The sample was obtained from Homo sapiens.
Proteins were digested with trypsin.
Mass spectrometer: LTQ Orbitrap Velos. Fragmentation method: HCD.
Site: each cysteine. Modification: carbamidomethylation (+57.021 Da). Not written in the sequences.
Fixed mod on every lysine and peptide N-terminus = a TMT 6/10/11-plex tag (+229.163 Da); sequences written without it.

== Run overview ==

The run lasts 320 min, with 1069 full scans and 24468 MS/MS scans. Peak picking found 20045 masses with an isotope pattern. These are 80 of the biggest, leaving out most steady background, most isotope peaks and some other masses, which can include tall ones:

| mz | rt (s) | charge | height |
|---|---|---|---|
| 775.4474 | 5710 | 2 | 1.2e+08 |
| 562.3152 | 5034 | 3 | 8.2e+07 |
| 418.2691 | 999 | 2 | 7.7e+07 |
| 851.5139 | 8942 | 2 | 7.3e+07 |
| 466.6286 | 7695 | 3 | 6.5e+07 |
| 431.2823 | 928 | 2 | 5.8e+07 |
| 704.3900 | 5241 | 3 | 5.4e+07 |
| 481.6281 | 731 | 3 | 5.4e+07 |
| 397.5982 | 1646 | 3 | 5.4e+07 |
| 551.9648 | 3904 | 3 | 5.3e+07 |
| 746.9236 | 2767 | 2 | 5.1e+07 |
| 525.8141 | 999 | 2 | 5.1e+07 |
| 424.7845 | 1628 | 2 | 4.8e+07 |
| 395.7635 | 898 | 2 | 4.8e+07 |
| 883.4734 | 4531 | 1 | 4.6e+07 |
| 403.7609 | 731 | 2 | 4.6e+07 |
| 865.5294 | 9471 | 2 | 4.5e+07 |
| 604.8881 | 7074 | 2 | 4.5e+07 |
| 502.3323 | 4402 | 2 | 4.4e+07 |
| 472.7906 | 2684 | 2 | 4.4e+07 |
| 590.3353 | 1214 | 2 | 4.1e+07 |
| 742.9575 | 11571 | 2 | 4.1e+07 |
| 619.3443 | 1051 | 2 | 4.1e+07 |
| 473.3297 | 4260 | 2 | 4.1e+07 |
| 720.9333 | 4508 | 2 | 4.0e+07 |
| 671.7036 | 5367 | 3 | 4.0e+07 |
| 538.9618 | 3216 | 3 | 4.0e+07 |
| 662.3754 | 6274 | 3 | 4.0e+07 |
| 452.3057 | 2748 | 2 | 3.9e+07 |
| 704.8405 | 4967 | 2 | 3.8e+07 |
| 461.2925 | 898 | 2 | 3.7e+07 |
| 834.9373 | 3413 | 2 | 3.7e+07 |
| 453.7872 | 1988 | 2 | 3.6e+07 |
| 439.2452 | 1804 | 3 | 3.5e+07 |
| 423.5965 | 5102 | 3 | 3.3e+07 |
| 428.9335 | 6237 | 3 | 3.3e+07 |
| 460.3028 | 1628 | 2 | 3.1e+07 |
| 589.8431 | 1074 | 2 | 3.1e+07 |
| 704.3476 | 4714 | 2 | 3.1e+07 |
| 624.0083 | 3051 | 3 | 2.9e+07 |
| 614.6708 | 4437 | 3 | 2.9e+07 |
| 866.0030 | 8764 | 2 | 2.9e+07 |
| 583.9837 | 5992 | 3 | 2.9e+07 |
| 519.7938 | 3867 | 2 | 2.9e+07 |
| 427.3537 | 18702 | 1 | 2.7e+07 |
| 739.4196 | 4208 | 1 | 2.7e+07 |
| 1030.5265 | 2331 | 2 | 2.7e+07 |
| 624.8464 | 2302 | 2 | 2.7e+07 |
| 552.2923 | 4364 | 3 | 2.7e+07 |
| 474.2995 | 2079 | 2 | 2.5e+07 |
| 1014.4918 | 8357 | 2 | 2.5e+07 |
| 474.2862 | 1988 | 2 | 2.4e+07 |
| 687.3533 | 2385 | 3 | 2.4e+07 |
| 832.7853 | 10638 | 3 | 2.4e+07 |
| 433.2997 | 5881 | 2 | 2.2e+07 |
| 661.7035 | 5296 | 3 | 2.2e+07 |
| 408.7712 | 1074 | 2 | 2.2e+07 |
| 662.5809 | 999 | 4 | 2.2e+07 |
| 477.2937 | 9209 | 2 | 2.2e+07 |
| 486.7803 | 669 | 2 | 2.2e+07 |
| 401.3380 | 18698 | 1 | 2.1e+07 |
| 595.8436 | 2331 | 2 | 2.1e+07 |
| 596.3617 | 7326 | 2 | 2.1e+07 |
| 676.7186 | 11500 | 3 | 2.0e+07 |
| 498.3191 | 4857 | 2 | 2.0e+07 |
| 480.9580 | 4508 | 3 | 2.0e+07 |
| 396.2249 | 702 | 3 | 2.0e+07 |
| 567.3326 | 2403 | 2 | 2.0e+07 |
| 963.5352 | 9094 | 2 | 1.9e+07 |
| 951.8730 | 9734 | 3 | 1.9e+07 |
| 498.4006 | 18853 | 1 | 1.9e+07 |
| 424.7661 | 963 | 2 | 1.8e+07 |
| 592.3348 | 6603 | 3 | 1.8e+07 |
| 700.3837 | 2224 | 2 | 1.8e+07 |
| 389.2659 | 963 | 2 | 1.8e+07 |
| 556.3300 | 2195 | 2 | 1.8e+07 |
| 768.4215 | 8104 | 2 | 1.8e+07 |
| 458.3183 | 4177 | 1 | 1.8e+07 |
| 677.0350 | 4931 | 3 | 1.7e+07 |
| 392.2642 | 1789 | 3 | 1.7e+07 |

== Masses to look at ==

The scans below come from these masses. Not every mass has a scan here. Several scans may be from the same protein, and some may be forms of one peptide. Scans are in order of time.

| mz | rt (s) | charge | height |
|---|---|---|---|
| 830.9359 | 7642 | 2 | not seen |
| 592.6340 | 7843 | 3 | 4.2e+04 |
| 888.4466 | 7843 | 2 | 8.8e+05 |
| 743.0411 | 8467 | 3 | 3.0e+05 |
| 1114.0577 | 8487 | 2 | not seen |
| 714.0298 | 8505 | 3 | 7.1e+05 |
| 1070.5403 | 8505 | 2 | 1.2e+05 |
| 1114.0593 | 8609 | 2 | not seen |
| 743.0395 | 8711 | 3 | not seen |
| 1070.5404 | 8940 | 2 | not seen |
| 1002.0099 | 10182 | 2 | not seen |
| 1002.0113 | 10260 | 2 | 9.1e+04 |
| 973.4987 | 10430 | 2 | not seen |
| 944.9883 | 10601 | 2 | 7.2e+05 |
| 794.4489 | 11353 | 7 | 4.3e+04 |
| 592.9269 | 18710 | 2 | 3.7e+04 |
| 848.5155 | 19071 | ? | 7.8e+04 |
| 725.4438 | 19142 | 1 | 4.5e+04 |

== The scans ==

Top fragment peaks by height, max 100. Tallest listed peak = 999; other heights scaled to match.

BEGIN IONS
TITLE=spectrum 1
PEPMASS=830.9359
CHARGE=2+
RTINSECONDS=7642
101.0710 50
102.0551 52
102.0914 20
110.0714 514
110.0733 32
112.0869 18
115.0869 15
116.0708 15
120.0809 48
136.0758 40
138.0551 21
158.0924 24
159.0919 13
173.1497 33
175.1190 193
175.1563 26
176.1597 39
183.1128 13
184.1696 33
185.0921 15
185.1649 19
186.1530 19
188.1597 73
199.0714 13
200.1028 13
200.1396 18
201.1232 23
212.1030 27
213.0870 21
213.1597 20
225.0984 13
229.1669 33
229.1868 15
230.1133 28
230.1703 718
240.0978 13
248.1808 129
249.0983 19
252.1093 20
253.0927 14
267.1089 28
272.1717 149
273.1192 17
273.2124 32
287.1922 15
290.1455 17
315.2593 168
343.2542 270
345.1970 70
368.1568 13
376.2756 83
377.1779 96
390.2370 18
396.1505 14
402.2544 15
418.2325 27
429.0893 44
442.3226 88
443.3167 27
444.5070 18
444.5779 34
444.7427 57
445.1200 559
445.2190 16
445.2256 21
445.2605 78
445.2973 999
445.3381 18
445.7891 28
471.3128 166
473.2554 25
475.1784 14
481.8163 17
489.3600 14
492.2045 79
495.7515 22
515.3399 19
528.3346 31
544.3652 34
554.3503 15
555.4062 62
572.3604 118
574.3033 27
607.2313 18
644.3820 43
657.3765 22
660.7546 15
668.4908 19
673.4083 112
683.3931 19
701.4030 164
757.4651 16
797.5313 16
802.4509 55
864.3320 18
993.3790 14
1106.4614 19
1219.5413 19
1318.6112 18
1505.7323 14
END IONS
Peak identities: tag ion = 230.17; b1 = 343.25; y1 = 175.12; a1 = 315.26; y3 = 377.18; b2 = 442.32; y4 = 492.20; b3 = 555.41; Imm-E = 102.06; Imm-Q = 101.07; y1-17 = 158.09; y10 = 1219.54; y9 = 1106.46; b4 = 668.49; y11 = 1318.61; y7 = 864.33; Imm-R-17 = 112.09; y5 = 607.23; y2 = 290.15; y2-17 = 273.12; b5 = 797.53; y8 = 993.38; y4-17 = 475.18
Ranking:
  IVIIEQEDDSDR (confident)

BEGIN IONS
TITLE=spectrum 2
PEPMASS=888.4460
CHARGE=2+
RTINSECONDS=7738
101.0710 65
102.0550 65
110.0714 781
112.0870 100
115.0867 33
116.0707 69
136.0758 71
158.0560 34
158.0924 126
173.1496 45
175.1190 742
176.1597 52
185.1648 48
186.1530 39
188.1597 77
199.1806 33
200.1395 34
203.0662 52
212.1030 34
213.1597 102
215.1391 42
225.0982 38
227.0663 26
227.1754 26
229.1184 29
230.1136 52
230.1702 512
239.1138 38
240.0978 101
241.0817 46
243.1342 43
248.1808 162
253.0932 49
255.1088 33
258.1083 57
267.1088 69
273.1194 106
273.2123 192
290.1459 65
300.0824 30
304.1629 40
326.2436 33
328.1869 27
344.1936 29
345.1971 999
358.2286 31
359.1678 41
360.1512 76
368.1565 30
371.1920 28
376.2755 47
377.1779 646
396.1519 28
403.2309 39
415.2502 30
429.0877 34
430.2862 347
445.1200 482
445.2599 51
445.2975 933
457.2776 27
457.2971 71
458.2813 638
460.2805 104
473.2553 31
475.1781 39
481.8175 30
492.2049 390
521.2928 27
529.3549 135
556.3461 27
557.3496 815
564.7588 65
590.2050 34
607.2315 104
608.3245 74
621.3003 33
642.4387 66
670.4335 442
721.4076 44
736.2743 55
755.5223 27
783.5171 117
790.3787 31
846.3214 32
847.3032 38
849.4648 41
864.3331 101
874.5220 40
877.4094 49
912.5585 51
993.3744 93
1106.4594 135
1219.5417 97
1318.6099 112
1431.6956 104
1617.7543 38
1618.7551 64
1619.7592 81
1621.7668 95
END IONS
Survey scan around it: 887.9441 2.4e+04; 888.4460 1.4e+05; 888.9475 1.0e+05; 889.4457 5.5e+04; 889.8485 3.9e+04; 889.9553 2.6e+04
Compared with scan 1, this peptide measures about 115.02 Da heavier. Recurring here: scan 1's y3, y4, y5, y7, y8, y9, y10 and y11. Shifted by that mass: that scan's b1 to 458.28 (b2 here), b2 to 557.35 (b3 here), b3 to 670.43 (b4 here), b4 to 783.52 (b5 here), b5 to 912.56 (b6 here).
Peak identities: b1 = 345.20; b3 = 557.35; y1 = 175.12; y3 = 377.18; b2 = 458.28; tag ion = 230.17; b4 = 670.43; y4 = 492.20; a2 = 430.29; y9 = 1106.46; a3 = 529.35; y1-17 = 158.09; b5 = 783.52; y11 = 1318.61; y2-17 = 273.12; y5 = 607.23; y12 = 1431.70; int(IV) = 213.16; int(EQ-18) = 240.10; y7 = 864.33; Imm-R-17 = 112.09; y10 = 1219.54; y8 = 993.37; y3-17 = 360.15; a4 = 642.44; Imm-Q = 101.07; y2 = 290.15; Imm-E = 102.06; int(EQ) = 258.11; y6 = 736.27; int(EQ-28) = 230.11; int(DS) = 203.07; b6 = 912.56; int(IV-28) = 185.16; int(IE) = 243.13; int(IE-28) = 215.14; y3-18 = 359.17; y4-17 = 475.18; y7-17 = 847.30; y5-17 = 590.21; int(IVI) = 326.24; int(II-28) = 199.18; y7-18 = 846.32; int(IEQ) = 371.19; a5 = 755.52; int(II) = 227.18
Ranking:
  DIVIIEQEDDSDR (confident)

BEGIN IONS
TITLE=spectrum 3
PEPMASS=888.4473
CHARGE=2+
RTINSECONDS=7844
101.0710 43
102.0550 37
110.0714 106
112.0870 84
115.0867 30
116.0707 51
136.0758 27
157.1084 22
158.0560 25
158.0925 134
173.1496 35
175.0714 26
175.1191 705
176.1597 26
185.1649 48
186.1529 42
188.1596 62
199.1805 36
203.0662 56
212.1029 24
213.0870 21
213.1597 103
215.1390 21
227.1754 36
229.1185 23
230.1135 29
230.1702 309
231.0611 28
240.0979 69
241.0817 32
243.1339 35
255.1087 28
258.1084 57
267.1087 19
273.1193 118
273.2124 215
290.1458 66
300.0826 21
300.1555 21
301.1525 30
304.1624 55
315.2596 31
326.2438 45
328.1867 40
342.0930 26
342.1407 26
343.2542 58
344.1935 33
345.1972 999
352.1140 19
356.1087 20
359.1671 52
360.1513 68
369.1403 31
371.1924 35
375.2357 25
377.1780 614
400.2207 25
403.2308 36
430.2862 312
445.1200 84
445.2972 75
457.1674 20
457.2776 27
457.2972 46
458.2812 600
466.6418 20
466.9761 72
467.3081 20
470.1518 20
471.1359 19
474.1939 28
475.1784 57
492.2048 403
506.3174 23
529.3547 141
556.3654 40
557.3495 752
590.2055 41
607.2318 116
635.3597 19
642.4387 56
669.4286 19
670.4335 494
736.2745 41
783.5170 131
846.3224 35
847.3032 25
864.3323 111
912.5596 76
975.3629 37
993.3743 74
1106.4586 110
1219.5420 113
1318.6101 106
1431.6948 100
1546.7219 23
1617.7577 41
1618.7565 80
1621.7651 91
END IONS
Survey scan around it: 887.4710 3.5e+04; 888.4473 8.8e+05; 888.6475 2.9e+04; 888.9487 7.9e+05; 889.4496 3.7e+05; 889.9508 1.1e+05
The same precursor as scan 2, but 2 min later. The peaks in common include scan 2's y5, y6, y7, y8, y9, y10, y11 and y12.
Peak identities: b1 = 345.20; b3 = 557.35; y1 = 175.12; y3 = 377.18; b2 = 458.28; b4 = 670.43; y4 = 492.20; a2 = 430.29; tag ion = 230.17; a3 = 529.35; y1-17 = 158.09; b5 = 783.52; y2-17 = 273.12; y5 = 607.23; y10 = 1219.54; y7 = 864.33; y9 = 1106.46; y11 = 1318.61; int(IV) = 213.16; y12 = 1431.69; Imm-R-17 = 112.09; b6 = 912.56; y8 = 993.37; int(EQ-18) = 240.10; y3-17 = 360.15; y2 = 290.15; int(EQ) = 258.11; y4-17 = 475.18; int(DS) = 203.07; a4 = 642.44; y3-18 = 359.17; int(IV-28) = 185.16; int(IVI) = 326.24; Imm-Q = 101.07; y5-17 = 590.21; y6 = 736.27; Imm-E = 102.06; y8-18 = 975.36; int(II) = 227.18; int(II-28) = 199.18; int(IE) = 243.13; int(IEQ) = 371.19; y7-18 = 846.32; int(EQ-28) = 230.11; y4-18 = 474.19; int(DD) = 231.06; int(DS-28) = 175.07; y7-17 = 847.30; y1-18 = 157.11; int(IE-28) = 215.14
Ranking:
  DIVIIEQEDDSDR (confident)

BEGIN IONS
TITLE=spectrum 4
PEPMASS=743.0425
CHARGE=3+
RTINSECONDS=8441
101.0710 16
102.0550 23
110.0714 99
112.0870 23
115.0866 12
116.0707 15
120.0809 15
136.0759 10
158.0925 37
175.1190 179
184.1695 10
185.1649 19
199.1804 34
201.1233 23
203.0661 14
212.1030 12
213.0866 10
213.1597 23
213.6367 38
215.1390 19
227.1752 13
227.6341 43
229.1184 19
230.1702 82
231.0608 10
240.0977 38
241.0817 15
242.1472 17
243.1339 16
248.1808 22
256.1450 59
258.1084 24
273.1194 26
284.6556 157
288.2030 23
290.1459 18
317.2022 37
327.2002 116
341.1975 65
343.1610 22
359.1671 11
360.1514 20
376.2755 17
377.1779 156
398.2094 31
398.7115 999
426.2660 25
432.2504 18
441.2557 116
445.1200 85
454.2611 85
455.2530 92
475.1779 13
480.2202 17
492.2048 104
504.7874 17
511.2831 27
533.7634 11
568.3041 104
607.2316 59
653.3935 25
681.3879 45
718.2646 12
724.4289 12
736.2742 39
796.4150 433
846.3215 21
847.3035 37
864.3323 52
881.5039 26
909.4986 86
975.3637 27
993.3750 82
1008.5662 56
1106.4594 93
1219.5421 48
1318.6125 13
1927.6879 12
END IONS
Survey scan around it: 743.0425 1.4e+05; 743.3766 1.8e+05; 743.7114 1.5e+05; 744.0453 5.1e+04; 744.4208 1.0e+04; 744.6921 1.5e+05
Compared with scan 3, the neutral mass is about 451.23 Da heavier. The peaks in common include that scan's y4, y5, y6, y7, y8, y9, y10 and y11. Moved by the same mass: that scan's b1 to 796.42 (b6 here), b2 to 909.50 (b7 here), b3 to 1008.57 (b8 here).
Peak identities: b6^2 = 398.71; b6 = 796.42; y1 = 175.12; b4^2 = 284.66; y3 = 377.18; b4 = 568.30; y4 = 492.20; Imm-H = 110.07; y9 = 1106.46; b7^2 = 455.25; b7 = 909.50; b2 = 454.26; y8 = 993.38; tag ion = 230.17; b5^2 = 341.20; y5 = 607.23; b3^2 = 256.15; b8 = 1008.57; y7 = 864.33; y10 = 1219.54; b5 = 681.39; b2^2 = 227.63; y6 = 736.27; int(EQ-18) = 240.10; y1-17 = 158.09; y7-17 = 847.30; b1 = 317.20; int(II-28) = 199.18; b3 = 511.28; y8-18 = 975.36; y2-17 = 273.12; a7 = 881.50; a5 = 653.39; a2 = 426.27; int(EQ) = 258.11; Imm-E = 102.06; Imm-R-17 = 112.09; int(LD-28) = 201.12; int(IV) = 213.16; int(GGLD) = 343.16; y7-18 = 846.32; y3-17 = 360.15; int(IV-28) = 185.16; int(LD) = 229.12; int(IE-28) = 215.14; y2 = 290.15; b8^2 = 504.79; Imm-Q = 101.07; int(IE) = 243.13; int(DS) = 203.07; y4-17 = 475.18; int(II) = 227.18; y11 = 1318.61; y6-18 = 718.26; y3-18 = 359.17; int(DD) = 231.06
Ranking:
  SHGGLDIVIIEQEDDSDR (confident)

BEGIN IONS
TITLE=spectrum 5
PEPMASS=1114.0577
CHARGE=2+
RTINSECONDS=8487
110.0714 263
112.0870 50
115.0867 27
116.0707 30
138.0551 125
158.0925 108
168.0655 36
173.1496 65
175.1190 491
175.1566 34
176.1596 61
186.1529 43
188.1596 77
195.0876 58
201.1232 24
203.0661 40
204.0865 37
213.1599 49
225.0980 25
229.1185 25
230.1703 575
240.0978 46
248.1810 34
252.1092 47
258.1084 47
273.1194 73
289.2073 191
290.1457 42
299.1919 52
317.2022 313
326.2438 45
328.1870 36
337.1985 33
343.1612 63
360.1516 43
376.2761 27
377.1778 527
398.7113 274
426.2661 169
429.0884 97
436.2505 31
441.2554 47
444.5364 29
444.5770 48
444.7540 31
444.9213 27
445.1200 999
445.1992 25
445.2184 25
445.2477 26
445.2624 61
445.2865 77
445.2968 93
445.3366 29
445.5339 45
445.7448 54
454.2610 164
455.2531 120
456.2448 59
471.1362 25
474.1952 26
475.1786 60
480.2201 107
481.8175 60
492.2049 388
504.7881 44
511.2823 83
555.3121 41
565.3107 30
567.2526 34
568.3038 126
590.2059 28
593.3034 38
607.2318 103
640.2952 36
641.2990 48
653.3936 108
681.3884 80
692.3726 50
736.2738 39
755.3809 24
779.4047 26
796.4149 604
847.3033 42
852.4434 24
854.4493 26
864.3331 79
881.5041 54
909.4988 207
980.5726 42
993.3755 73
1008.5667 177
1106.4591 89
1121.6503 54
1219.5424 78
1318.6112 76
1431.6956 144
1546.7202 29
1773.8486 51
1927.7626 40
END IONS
Same neutral mass as scan 4, in a different charge state. Recurring here: that scan's y4, y5, y6, y7, y8, y9, y10 and y11.
Peak identities: b6 = 796.41; tag ion = 230.17; y3 = 377.18; y1 = 175.12; y4 = 492.20; b1 = 317.20; Imm-H = 110.07; b7 = 909.50; a1 = 289.21; b8 = 1008.57; a2 = 426.27; b2 = 454.26; y12 = 1431.70; b4 = 568.30; a5 = 653.39; y1-17 = 158.09; y5 = 607.23; y9 = 1106.46; b3 = 511.28; b5 = 681.39; y7 = 864.33; y10 = 1219.54; y11 = 1318.61; y8 = 993.38; y2-17 = 273.12; int(GGLD) = 343.16; y4-17 = 475.18; int(HG) = 195.09; a7 = 881.50; b9 = 1121.65; y16 = 1773.85; Imm-R-17 = 112.09; int(IV) = 213.16; int(HGG) = 252.11; int(EQ) = 258.11; int(EQ-18) = 240.10; int(IVI) = 326.24; y3-17 = 360.15; a8 = 980.57; y7-17 = 847.30; y2 = 290.15; int(DS) = 203.07; y6 = 736.27; int(DIV) = 328.19; b2-18 = 436.25; y13 = 1546.72; y5-17 = 590.21; y4-18 = 474.20; int(LD) = 229.12; int(LD-28) = 201.12
Ranking:
  SHGGLDIVIIEQEDDSDR (confident)

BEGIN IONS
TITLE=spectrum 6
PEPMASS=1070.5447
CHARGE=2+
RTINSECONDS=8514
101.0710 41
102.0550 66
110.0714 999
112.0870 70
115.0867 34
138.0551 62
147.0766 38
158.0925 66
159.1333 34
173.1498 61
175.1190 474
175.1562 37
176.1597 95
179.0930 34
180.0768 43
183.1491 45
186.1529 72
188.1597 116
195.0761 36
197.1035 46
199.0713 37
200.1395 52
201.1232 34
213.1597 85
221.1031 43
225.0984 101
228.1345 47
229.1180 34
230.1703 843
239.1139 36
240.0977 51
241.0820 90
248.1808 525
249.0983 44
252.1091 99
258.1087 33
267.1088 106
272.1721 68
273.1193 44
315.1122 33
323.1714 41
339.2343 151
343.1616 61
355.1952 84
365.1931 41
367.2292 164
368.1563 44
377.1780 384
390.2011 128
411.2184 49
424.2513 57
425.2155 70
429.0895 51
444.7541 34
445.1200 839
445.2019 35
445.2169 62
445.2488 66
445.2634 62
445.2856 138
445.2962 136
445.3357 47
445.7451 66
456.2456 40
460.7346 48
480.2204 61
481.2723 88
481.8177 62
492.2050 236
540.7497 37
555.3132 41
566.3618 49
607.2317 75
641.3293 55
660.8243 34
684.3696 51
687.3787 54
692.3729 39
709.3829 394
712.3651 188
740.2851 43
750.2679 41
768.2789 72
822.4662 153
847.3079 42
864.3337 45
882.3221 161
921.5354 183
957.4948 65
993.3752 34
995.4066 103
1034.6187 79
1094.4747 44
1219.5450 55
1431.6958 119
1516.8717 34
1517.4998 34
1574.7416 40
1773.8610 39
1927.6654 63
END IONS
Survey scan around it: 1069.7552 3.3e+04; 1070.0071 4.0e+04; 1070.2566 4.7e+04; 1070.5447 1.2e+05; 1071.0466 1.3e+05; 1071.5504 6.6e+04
Compared with scan 5, this peptide measures about 87.03 Da lighter. Recurring here: that scan's y3, y4, y5, y7, y8, y10, y12 and y16. Moved by the same mass: scan 5's b2 to 367.23 (b1 here), b3 to 424.25 (b2 here), b4 to 481.27 (b3 here), b6 to 709.38 (b5 here), b7 to 822.47 (b6 here).
Peak identities: Imm-H = 110.07; tag ion = 230.17; y1 = 175.12; b5 = 709.38; y3 = 377.18; y4 = 492.21; b7 = 921.54; b1 = 367.23; b6 = 822.47; a1 = 339.23; y12 = 1431.70; b3 = 481.27; b8 = 1034.62; y5 = 607.23; Imm-R-17 = 112.09; Imm-E = 102.06; y1-17 = 158.09; int(GGLD) = 343.16; b2 = 424.25; y10 = 1219.55; int(GGL) = 228.13; y7 = 864.33; y2-17 = 273.12; y7-17 = 847.31; Imm-Q = 101.07; y16 = 1773.86; y8 = 993.38
Ranking:
  HGGLDIVIIEQEDDSDR (confident)

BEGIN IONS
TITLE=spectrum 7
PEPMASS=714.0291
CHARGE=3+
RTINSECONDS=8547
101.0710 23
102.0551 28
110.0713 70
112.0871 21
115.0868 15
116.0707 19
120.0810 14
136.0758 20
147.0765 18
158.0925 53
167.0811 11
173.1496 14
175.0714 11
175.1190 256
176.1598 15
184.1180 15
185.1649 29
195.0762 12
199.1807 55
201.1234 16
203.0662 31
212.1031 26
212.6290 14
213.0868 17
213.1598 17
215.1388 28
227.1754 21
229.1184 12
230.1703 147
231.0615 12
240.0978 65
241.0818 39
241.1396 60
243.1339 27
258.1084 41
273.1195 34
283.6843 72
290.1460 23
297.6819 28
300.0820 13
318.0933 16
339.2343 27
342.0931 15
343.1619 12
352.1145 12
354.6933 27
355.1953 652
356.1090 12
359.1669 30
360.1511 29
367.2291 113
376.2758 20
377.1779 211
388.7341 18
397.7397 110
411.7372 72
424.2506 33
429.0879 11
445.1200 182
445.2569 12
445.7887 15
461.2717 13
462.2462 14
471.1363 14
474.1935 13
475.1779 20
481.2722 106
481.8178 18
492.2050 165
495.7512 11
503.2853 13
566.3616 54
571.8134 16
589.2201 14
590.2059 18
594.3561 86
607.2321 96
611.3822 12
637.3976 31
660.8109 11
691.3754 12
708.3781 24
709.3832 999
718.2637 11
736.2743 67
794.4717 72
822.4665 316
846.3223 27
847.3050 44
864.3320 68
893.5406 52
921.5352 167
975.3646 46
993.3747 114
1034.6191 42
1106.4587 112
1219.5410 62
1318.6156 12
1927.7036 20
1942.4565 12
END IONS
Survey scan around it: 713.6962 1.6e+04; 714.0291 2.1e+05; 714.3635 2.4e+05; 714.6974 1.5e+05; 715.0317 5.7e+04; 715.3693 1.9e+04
The same neutral mass as scan 6, in a different charge state. The peaks in common include that scan's b8, y1, y3, y4, y5, y7, y8 and y10.
Peak identities: b5 = 709.38; b5^2 = 355.20; b6 = 822.47; y1 = 175.12; y3 = 377.18; b7 = 921.54; y4 = 492.21; tag ion = 230.17; y8 = 993.37; b1 = 367.23; y9 = 1106.46; b3 = 481.27; y5 = 607.23; b4 = 594.36; a6 = 794.47; b6^2 = 411.74; Imm-H = 110.07; y7 = 864.33; y6 = 736.27; int(EQ-18) = 240.10; y10 = 1219.54; b3^2 = 241.14; int(II-28) = 199.18; a4 = 566.36; y1-17 = 158.09; a7 = 893.54; y8-18 = 975.36; y7-17 = 847.31; b8 = 1034.62; int(EQ) = 258.11; y2-17 = 273.12; b2 = 424.25; int(DS) = 203.07; y3-18 = 359.17; y3-17 = 360.15; int(IV-28) = 185.16; b4^2 = 297.68; Imm-E = 102.06; int(IE-28) = 215.14; int(IE) = 243.13; y7-18 = 846.32; a1 = 339.23; y2 = 290.15; Imm-Q = 101.07; Imm-R-17 = 112.09; int(II) = 227.18; y4-17 = 475.18; y5-17 = 590.21; int(IV) = 213.16; int(LD-28) = 201.12; int(DDS) = 318.09; b1^2 = 184.12; b2^2 = 212.63; y5-18 = 589.22; y4-18 = 474.19; int(DDS-18) = 300.08; b7^2 = 461.27; int(DD) = 231.06; b5-18 = 691.38; int(GGLD) = 343.16; y11 = 1318.62; int(LD) = 229.12; y6-18 = 718.26; int(DS-28) = 175.07
Ranking:
  HGGLDIVIIEQEDDSDR (confident)

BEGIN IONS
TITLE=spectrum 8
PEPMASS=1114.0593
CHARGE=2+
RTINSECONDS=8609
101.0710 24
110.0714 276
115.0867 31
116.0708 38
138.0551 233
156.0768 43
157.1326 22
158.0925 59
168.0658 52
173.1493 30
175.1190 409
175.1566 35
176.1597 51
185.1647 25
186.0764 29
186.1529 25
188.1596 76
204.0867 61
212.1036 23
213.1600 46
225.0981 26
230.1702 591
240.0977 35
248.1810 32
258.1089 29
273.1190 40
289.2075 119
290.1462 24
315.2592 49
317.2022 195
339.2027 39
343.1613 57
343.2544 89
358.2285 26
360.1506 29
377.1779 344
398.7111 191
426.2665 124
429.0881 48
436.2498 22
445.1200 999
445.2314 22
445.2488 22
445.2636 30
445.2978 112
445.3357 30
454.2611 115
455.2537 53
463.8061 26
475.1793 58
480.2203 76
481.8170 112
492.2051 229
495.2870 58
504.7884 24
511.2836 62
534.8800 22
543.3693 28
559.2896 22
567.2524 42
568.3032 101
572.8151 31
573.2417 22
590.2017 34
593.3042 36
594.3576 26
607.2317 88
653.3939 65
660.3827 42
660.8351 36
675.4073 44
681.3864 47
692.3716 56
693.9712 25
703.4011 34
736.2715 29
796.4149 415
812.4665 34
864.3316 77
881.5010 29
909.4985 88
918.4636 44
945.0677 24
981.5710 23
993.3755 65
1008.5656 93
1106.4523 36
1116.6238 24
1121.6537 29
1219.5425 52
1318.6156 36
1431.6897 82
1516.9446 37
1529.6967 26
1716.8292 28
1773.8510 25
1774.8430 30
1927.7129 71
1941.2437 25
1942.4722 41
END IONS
The same neutral mass as scan 4, at another charge, but 3 min later. The peaks in common include scan 4's y4, y5, y6, y7, y8, y9, y10 and y11.
Peak identities: tag ion = 230.17; b6 = 796.41; y1 = 175.12; y3 = 377.18; Imm-H = 110.07; y4 = 492.21; b1 = 317.20; a2 = 426.27; a1 = 289.21; b2 = 454.26; b4 = 568.30; b8 = 1008.57; b7 = 909.50; y5 = 607.23; y12 = 1431.69; y7 = 864.33; y8 = 993.38; a5 = 653.39; b3 = 511.28; y1-17 = 158.09; y4-17 = 475.18; int(GGLD) = 343.16; y10 = 1219.54; b5 = 681.39; int(IV) = 213.16; y2-17 = 273.12; y11 = 1318.62; y9 = 1106.45; int(EQ-18) = 240.10; y5-17 = 590.20; y16+i = 1774.84; a7 = 881.50; b9 = 1121.65; y3-17 = 360.15; int(EQ) = 258.11; y6 = 736.27; y15 = 1716.83; y13-17 = 1529.70; y16 = 1773.85; int(IV-28) = 185.16; Imm-Q = 101.07; y2 = 290.15; b2-18 = 436.25
Ranking:
  SHGGLDIVIIEQEDDSDR (confident)

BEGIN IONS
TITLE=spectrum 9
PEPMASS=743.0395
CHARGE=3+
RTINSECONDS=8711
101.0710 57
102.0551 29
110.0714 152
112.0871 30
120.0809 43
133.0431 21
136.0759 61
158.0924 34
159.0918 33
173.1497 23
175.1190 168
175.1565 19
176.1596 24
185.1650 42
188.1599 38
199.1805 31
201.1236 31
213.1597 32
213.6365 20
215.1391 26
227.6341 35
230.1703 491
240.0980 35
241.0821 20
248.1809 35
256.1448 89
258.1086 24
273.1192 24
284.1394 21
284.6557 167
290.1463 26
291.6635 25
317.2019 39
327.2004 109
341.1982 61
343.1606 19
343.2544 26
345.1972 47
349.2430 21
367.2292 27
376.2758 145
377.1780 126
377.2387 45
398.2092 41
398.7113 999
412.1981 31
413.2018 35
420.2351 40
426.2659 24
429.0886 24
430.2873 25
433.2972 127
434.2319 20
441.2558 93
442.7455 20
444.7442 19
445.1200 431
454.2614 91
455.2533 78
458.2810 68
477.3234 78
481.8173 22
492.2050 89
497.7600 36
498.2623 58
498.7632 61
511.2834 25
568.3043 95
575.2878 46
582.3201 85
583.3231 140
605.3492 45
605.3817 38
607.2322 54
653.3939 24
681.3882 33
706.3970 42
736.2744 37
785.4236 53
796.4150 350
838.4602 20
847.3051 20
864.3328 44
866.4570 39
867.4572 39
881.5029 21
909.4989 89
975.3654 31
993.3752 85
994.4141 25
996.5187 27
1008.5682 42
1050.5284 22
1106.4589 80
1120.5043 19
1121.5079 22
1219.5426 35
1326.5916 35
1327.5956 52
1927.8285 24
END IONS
Same neutral mass as scan 5, at another charge, but 4 min later. The peaks in common include that scan's y3, y4, y5, y6, y7, y8, y9 and y10.
Peak identities: b6^2 = 398.71; tag ion = 230.17; b6 = 796.42; y1 = 175.12; b4^2 = 284.66; Imm-H = 110.07; y3 = 377.18; b4 = 568.30; b2 = 454.26; b7 = 909.50; y4 = 492.21; b3^2 = 256.14; y8 = 993.38; y9 = 1106.46; b7^2 = 455.25; b5^2 = 341.20; Imm-Q = 101.07; y5 = 607.23; y7 = 864.33; int(IV-28) = 185.17; b8 = 1008.57; b1 = 317.20; y6 = 736.27; int(EQ-18) = 240.10; y10 = 1219.54; b2^2 = 227.63; y1-17 = 158.09; b5 = 681.39; int(IV) = 213.16; y8-18 = 975.37; Imm-R-17 = 112.09; Imm-E = 102.06; y2 = 290.15; b3 = 511.28; y2-17 = 273.12; a2 = 426.27; int(EQ) = 258.11; a5 = 653.39; a7 = 881.50; y7-17 = 847.31; int(GGLD) = 343.16
Ranking:
  SHGGLDIVIIEQEDDSDR (confident)

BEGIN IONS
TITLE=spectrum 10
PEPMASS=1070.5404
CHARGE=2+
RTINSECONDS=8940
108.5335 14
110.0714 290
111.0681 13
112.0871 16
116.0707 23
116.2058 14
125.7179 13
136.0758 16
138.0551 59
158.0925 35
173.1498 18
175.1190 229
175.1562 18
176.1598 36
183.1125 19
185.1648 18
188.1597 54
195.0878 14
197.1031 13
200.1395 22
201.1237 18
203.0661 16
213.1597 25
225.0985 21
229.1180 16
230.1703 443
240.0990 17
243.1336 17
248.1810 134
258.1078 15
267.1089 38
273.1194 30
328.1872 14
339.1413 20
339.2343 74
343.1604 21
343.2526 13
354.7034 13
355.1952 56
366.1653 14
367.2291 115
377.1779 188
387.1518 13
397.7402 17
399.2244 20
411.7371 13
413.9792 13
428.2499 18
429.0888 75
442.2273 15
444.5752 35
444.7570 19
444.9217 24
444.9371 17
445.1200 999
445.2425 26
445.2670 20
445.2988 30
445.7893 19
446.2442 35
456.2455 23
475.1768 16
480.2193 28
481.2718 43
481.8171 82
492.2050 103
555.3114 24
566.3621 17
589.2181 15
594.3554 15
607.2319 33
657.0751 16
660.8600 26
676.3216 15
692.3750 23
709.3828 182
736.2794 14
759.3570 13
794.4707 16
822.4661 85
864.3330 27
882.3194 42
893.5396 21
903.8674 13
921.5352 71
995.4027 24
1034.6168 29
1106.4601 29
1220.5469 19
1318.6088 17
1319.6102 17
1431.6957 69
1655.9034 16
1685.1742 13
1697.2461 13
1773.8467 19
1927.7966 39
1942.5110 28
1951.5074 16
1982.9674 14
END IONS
The same neutral mass as scan 7, in a different charge state, but 7 min later. Shared peaks include scan 7's y1, y3, y4, y5, y6, y7, y9 and y11.
Peak identities: tag ion = 230.17; Imm-H = 110.07; y1 = 175.12; y3 = 377.18; b5 = 709.38; b1 = 367.23; y4 = 492.21; b6 = 822.47; a1 = 339.23; b7 = 921.54; y12 = 1431.70; b3 = 481.27; y1-17 = 158.09; y5 = 607.23; y2-17 = 273.12; b8 = 1034.62; y9 = 1106.46; y7 = 864.33; int(GGLD) = 343.16; a7 = 893.54; int(GLDI) = 399.22; y16 = 1773.85; a4 = 566.36; y11+i = 1319.61; y11 = 1318.61; a6 = 794.47; Imm-R-17 = 112.09; y4-17 = 475.18; b4 = 594.36; y5-18 = 589.22; int(DIV) = 328.19; y6 = 736.28; int(EQE) = 387.15
Ranking:
  HGGLDIVIIEQEDDSDR (confident)

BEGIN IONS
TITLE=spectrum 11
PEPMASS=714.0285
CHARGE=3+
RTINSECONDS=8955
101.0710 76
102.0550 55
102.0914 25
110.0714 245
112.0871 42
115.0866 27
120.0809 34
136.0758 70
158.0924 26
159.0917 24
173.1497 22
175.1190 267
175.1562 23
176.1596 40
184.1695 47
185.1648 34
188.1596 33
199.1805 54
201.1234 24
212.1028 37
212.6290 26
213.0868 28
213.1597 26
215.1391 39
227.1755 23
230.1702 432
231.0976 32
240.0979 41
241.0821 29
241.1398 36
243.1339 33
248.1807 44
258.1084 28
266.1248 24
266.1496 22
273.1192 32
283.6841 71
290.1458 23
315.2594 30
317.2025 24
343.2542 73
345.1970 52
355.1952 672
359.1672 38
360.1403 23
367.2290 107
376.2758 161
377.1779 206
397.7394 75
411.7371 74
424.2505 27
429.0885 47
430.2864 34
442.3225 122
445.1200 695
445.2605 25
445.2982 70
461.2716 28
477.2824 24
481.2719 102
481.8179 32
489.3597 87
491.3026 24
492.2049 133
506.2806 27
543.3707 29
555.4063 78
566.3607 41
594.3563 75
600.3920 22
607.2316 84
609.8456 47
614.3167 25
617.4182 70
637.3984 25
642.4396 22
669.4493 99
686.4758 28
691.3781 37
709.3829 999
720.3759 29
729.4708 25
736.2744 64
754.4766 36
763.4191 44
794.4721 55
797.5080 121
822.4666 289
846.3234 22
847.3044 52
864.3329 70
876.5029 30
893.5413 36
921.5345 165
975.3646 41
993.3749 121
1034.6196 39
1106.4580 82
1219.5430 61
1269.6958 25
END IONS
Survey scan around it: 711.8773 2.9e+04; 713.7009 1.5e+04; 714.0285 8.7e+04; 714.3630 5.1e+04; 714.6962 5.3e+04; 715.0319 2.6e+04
The same precursor as scan 7, but 7 min later. Shared peaks include that scan's y3, y4, y5, y6, y7, y8, y9 and y10.
Peak identities: b5 = 709.38; b5^2 = 355.20; tag ion = 230.17; b6 = 822.47; y1 = 175.12; Imm-H = 110.07; y3 = 377.18; b7 = 921.53; y4 = 492.20; y8 = 993.37; b1 = 367.23; b3 = 481.27; y5 = 607.23; y9 = 1106.46; Imm-Q = 101.07; b4 = 594.36; b6^2 = 411.74; y7 = 864.33; y6 = 736.27; y10 = 1219.54; a6 = 794.47; Imm-E = 102.06; int(II-28) = 199.18; y7-17 = 847.30; Imm-R-17 = 112.09; int(EQ-18) = 240.10; a4 = 566.36; y8-18 = 975.36; int(IE-28) = 215.14; b8 = 1034.62; y3-18 = 359.17; b5-18 = 691.38; b3^2 = 241.14; a7 = 893.54; int(IV-28) = 185.16; int(IE) = 243.13; y2-17 = 273.12; int(EQ) = 258.11; b7^2 = 461.27; b2 = 424.25; y1-17 = 158.09; int(IV) = 213.16; b2^2 = 212.63; y2 = 290.15; int(II) = 227.18; y7-18 = 846.32
Ranking:
  HGGLDIVIIEQEDDSDR (confident)

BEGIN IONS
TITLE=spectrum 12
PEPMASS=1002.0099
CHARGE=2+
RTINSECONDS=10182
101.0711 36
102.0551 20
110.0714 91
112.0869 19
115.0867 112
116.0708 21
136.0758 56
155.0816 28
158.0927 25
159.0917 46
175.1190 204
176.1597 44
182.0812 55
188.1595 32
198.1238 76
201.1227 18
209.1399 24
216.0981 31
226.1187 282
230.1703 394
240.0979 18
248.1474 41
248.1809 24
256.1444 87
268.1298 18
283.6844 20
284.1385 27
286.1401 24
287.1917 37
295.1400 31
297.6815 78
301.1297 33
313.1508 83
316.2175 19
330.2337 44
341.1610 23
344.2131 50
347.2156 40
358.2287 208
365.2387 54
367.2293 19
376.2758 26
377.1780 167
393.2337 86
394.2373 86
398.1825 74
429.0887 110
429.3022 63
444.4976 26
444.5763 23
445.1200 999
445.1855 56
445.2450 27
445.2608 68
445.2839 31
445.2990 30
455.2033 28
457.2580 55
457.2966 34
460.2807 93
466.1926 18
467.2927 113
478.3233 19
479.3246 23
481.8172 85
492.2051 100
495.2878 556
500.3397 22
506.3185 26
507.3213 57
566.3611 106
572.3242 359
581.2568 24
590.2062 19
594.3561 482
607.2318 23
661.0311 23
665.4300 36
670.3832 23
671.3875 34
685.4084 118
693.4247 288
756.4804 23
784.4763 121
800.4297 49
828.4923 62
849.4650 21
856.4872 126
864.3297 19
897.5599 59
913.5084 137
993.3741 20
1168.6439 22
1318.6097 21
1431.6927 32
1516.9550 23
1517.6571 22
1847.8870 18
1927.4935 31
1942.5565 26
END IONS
Against scan 11, this peptide measures about 137.06 Da lighter. Shared peaks include scan 11's y1, y3, y4, y5, y7 and y8. Shifted by that mass: scan 11's b2 to 287.19 (b1 here), b3 to 344.21 (b2 here), b4 to 457.30 (b3 here), b5 to 572.32 (b4 here), b6 to 685.41 (b5 here).
Peak identities: tag ion = 230.17; b4 = 572.32; y1 = 175.12; y3 = 377.18; b6 = 784.48; b5 = 685.41; y4 = 492.21; a3 = 429.30; b7 = 897.56; b2 = 344.21; b1 = 287.19; Imm-Q = 101.07; b3 = 457.30; y12 = 1431.69; y1-17 = 158.09; y5 = 607.23; a6 = 756.48; y11 = 1318.61; Imm-E = 102.06; y8 = 993.37; y5-17 = 590.21; a2 = 316.22; y7 = 864.33; Imm-R-17 = 112.09
Ranking:
  GGLDIVIIEQEDDSDR (confident)

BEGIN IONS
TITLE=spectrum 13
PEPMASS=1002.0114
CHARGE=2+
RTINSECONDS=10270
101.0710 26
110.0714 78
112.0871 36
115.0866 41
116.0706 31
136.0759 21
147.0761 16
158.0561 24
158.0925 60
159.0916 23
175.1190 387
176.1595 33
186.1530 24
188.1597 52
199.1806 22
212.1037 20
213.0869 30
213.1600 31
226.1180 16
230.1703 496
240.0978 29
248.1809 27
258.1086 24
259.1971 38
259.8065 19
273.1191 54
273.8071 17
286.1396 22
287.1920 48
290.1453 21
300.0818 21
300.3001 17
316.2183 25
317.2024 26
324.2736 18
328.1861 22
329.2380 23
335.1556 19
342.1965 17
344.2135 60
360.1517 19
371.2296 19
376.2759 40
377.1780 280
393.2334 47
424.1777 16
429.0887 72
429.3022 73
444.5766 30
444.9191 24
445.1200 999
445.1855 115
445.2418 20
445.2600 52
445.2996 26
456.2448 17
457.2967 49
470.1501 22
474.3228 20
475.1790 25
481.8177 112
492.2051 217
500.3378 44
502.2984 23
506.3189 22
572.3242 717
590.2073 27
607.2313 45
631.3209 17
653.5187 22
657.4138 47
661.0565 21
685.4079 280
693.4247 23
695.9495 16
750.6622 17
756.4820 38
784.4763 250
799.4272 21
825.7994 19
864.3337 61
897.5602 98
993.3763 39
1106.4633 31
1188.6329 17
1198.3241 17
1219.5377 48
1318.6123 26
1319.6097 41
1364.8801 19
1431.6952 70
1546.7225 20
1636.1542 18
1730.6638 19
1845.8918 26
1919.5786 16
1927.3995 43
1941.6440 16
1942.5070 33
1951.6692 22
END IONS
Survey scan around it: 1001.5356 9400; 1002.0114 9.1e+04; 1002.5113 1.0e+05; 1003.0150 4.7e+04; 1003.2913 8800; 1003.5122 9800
The same precursor as scan 12. Shared peaks include scan 12's y1, y3, y4, y5, y7, y8, y11 and y12.
Peak identities: b4 = 572.32; tag ion = 230.17; y1 = 175.12; b5 = 685.41; y3 = 377.18; b6 = 784.48; y4 = 492.21; b7 = 897.56; a3 = 429.30; y12 = 1431.70; y7 = 864.33; b2 = 344.21; y1-17 = 158.09; y2-17 = 273.12; b3 = 457.30; y10 = 1219.54; b1 = 287.19; a5 = 657.41; y5 = 607.23; y11+i = 1319.61; y8 = 993.38; a6 = 756.48; a1 = 259.20; Imm-R-17 = 112.09; int(IV) = 213.16; y9 = 1106.46; int(EQ-18) = 240.10; y5-17 = 590.21; Imm-Q = 101.07; y11 = 1318.61; a2 = 316.22; y4-17 = 475.18; int(EQ) = 258.11; int(GLD) = 286.14; int(DIV) = 328.19; y2 = 290.15; y13 = 1546.72; y3-17 = 360.15
Ranking:
  GGLDIVIIEQEDDSDR (confident)

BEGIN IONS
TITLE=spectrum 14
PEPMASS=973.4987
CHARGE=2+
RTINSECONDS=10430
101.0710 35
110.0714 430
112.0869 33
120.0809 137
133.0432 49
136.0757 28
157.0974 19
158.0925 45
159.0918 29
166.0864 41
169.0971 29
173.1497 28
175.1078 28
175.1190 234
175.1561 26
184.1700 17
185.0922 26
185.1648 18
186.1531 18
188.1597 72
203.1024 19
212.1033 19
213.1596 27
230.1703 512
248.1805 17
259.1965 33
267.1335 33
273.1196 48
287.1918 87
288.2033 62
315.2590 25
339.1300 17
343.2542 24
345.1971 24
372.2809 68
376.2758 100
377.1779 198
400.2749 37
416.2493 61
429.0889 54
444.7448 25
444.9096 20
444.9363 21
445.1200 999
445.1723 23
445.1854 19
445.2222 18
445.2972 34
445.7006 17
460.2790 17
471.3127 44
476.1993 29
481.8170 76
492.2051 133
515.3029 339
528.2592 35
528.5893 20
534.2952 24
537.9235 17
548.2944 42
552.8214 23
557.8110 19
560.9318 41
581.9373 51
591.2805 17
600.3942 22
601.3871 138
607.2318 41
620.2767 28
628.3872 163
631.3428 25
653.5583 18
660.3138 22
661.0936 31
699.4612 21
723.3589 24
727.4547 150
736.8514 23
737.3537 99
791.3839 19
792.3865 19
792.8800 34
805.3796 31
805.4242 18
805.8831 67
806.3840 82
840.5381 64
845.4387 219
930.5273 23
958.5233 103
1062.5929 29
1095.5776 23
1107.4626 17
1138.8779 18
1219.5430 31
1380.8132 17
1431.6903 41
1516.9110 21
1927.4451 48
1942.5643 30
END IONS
Compared with scan 12, the neutral mass is about 57.02 Da lighter. The peaks in common include scan 12's b1, y1, y3, y4, y5 and y12. Shifted by that mass: that scan's b3 to 400.27 (b2 here), b4 to 515.30 (b3 here), b5 to 628.39 (b4 here), b6 to 727.45 (b5 here), b7 to 840.54 (b6 here).
Peak identities: tag ion = 230.17; b3 = 515.30; y1 = 175.12; y3 = 377.18; b4 = 628.39; b5 = 727.45; y4 = 492.21; b1 = 287.19; a2 = 372.28; b6 = 840.54; y2-17 = 273.12; y1-17 = 158.09; y5 = 607.23; y12 = 1431.69; b2 = 400.27; Imm-Q = 101.07; a1 = 259.20; Imm-R-17 = 112.09; y10 = 1219.54; a4 = 600.39; a5 = 699.46
Ranking:
  GLDIVIIEQEDDSDR (confident)

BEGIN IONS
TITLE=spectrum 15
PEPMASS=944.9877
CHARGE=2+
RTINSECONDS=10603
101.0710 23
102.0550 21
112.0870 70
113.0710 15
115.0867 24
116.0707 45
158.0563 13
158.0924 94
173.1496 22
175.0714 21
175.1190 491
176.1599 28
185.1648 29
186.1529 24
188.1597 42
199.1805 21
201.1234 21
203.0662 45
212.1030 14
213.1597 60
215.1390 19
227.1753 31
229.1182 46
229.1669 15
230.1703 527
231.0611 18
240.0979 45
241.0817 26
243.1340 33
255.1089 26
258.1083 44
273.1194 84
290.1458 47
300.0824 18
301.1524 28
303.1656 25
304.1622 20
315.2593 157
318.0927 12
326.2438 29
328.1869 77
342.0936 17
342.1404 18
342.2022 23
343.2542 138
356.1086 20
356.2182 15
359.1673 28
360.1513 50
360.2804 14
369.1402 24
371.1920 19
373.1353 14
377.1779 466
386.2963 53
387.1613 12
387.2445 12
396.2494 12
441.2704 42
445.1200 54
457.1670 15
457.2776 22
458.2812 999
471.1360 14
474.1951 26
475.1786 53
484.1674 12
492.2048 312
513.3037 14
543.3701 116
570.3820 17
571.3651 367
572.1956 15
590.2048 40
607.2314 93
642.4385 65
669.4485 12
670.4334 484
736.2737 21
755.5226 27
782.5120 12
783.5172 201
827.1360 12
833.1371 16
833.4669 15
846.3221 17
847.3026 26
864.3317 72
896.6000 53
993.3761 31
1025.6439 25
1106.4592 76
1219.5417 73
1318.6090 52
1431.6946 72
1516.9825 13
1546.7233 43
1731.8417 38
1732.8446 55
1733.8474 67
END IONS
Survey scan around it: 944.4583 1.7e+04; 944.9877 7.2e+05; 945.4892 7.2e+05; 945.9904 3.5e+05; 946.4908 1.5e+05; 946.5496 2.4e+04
Compared with scan 14, this peptide measures about 57.02 Da lighter. Recurring here: that scan's y1, y3, y4, y5, y10 and y12. Moved by the same mass: that scan's b2 to 343.25 (b1 here), b3 to 458.28 (b2 here), b4 to 571.37 (b3 here), b5 to 670.43 (b4 here), b6 to 783.52 (b5 here).
Peak identities: b2 = 458.28; tag ion = 230.17; y1 = 175.12; b4 = 670.43; y3 = 377.18; b3 = 571.37; y4 = 492.20; b5 = 783.52; a1 = 315.26; b1 = 343.25; a3 = 543.37; y1-17 = 158.09; y5 = 607.23; y2-17 = 273.12; int(DIV) = 328.19; y9 = 1106.46; y10 = 1219.54; y7 = 864.33; y12 = 1431.69; Imm-R-17 = 112.09; a4 = 642.44; int(IV) = 213.16; b6 = 896.60; y4-17 = 475.18; y11 = 1318.61; y3-17 = 360.15; y2 = 290.15; int(DI) = 229.12; int(EQ-18) = 240.10; int(DS) = 203.07; int(EQ) = 258.11; y13 = 1546.72; int(DIVI) = 441.27; y5-17 = 590.20; int(IE) = 243.13; int(II) = 227.18; y8 = 993.38; int(IV-28) = 185.16; int(IVI) = 326.24; y3-18 = 359.17; a5 = 755.52; y4-18 = 474.20; y7-17 = 847.30; b7 = 1025.64; Imm-Q = 101.07; int(DI-28) = 201.12; y6 = 736.27; int(DS-28) = 175.07; Imm-E = 102.06; int(II-28) = 199.18; int(IEQ) = 371.19; int(IE-28) = 215.14; int(DDS-18) = 300.08; int(DD) = 231.06; y7-18 = 846.32; int(IIE) = 356.22; int(QED) = 373.14; int(DDS) = 318.09
Ranking:
  LDIVIIEQEDDSDR (confident)

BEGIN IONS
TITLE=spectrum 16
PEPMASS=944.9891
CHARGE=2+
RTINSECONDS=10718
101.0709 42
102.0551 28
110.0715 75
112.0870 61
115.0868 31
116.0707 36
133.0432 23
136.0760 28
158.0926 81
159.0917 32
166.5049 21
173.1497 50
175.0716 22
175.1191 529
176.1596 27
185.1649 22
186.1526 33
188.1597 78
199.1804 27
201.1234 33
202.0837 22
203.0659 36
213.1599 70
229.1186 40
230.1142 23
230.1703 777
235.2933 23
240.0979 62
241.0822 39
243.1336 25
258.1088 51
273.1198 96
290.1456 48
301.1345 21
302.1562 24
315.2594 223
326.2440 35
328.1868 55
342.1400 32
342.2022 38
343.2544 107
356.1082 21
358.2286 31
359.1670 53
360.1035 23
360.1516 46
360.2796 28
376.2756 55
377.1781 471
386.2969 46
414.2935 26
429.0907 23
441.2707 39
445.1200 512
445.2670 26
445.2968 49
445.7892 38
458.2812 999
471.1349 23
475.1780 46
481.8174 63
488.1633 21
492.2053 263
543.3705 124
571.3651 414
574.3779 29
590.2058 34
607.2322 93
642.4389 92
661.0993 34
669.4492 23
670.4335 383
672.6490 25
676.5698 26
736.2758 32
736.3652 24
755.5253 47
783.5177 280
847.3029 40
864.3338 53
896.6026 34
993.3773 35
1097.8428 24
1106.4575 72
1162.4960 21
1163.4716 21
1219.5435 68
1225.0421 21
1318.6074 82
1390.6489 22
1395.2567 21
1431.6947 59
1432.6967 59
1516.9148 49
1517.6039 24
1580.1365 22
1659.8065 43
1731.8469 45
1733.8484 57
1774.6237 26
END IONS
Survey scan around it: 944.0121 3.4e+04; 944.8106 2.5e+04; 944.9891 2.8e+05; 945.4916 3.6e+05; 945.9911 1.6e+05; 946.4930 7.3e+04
The same precursor as scan 15, but 2 min later. The peaks in common include scan 15's y5, y6, y7, y8, y9, y10, y11 and y12.
Peak identities: b2 = 458.28; tag ion = 230.17; y1 = 175.12; y3 = 377.18; b3 = 571.37; b4 = 670.43; b5 = 783.52; y4 = 492.21; a1 = 315.26; a3 = 543.37; b1 = 343.25; y2-17 = 273.12; y5 = 607.23; a4 = 642.44; y11 = 1318.61; y1-17 = 158.09; y9 = 1106.46; int(IV) = 213.16; y10 = 1219.54; int(EQ-18) = 240.10; Imm-R-17 = 112.09; y12+i = 1432.70; y12 = 1431.69; int(DIV) = 328.19; y3-18 = 359.17; y7 = 864.33; int(EQ) = 258.11; y2 = 290.15; a5 = 755.53; y4-17 = 475.18; y3-17 = 360.15; Imm-Q = 101.07; int(DI) = 229.12; y7-17 = 847.30; int(DIVI) = 441.27; int(DS) = 203.07; int(IVI) = 326.24; y8 = 993.38; y5-17 = 590.21; b6 = 896.60; int(DI-28) = 201.12; y6 = 736.28; Imm-E = 102.06; int(IE) = 243.13; int(EDD) = 360.10; int(EQ-28) = 230.11; int(DS-28) = 175.07; int(IV-28) = 185.16; int(QEDD) = 488.16
Ranking:
  LDIVIIEQEDDSDR (confident)

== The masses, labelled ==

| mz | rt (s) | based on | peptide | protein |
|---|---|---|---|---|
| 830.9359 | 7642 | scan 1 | IVIIEQEDDSDR | SEMG1 |
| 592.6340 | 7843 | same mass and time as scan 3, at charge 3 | DIVIIEQEDDSDR | SEMG1 |
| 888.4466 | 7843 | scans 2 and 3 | DIVIIEQEDDSDR | SEMG1 |
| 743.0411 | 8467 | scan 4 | SHGGLDIVIIEQEDDSDR | SEMG1 |
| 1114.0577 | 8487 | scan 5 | SHGGLDIVIIEQEDDSDR | SEMG1 |
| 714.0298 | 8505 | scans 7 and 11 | HGGLDIVIIEQEDDSDR | SEMG1 |
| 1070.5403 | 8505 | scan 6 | HGGLDIVIIEQEDDSDR | SEMG1 |
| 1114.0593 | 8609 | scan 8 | SHGGLDIVIIEQEDDSDR | SEMG1 |
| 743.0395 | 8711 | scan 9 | SHGGLDIVIIEQEDDSDR | SEMG1 |
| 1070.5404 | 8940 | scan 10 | HGGLDIVIIEQEDDSDR | SEMG1 |
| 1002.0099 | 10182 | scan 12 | GGLDIVIIEQEDDSDR | SEMG1 |
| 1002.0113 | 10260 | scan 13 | GGLDIVIIEQEDDSDR | SEMG1 |
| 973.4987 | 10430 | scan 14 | GLDIVIIEQEDDSDR | SEMG1 |
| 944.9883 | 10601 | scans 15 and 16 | LDIVIIEQEDDSDR | SEMG1 |
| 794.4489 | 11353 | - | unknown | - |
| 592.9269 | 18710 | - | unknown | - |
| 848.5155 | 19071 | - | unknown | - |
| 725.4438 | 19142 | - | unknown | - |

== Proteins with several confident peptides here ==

- Scans 1, 2, 3, 4, 5, 6, 7, 8, 9, 10, 11, 12, 13, 14, 15 and 16: 7 peptides of Semenogelin-1 (SEMG1, P04279). These scans cover residues 430-447 of its 462 residues.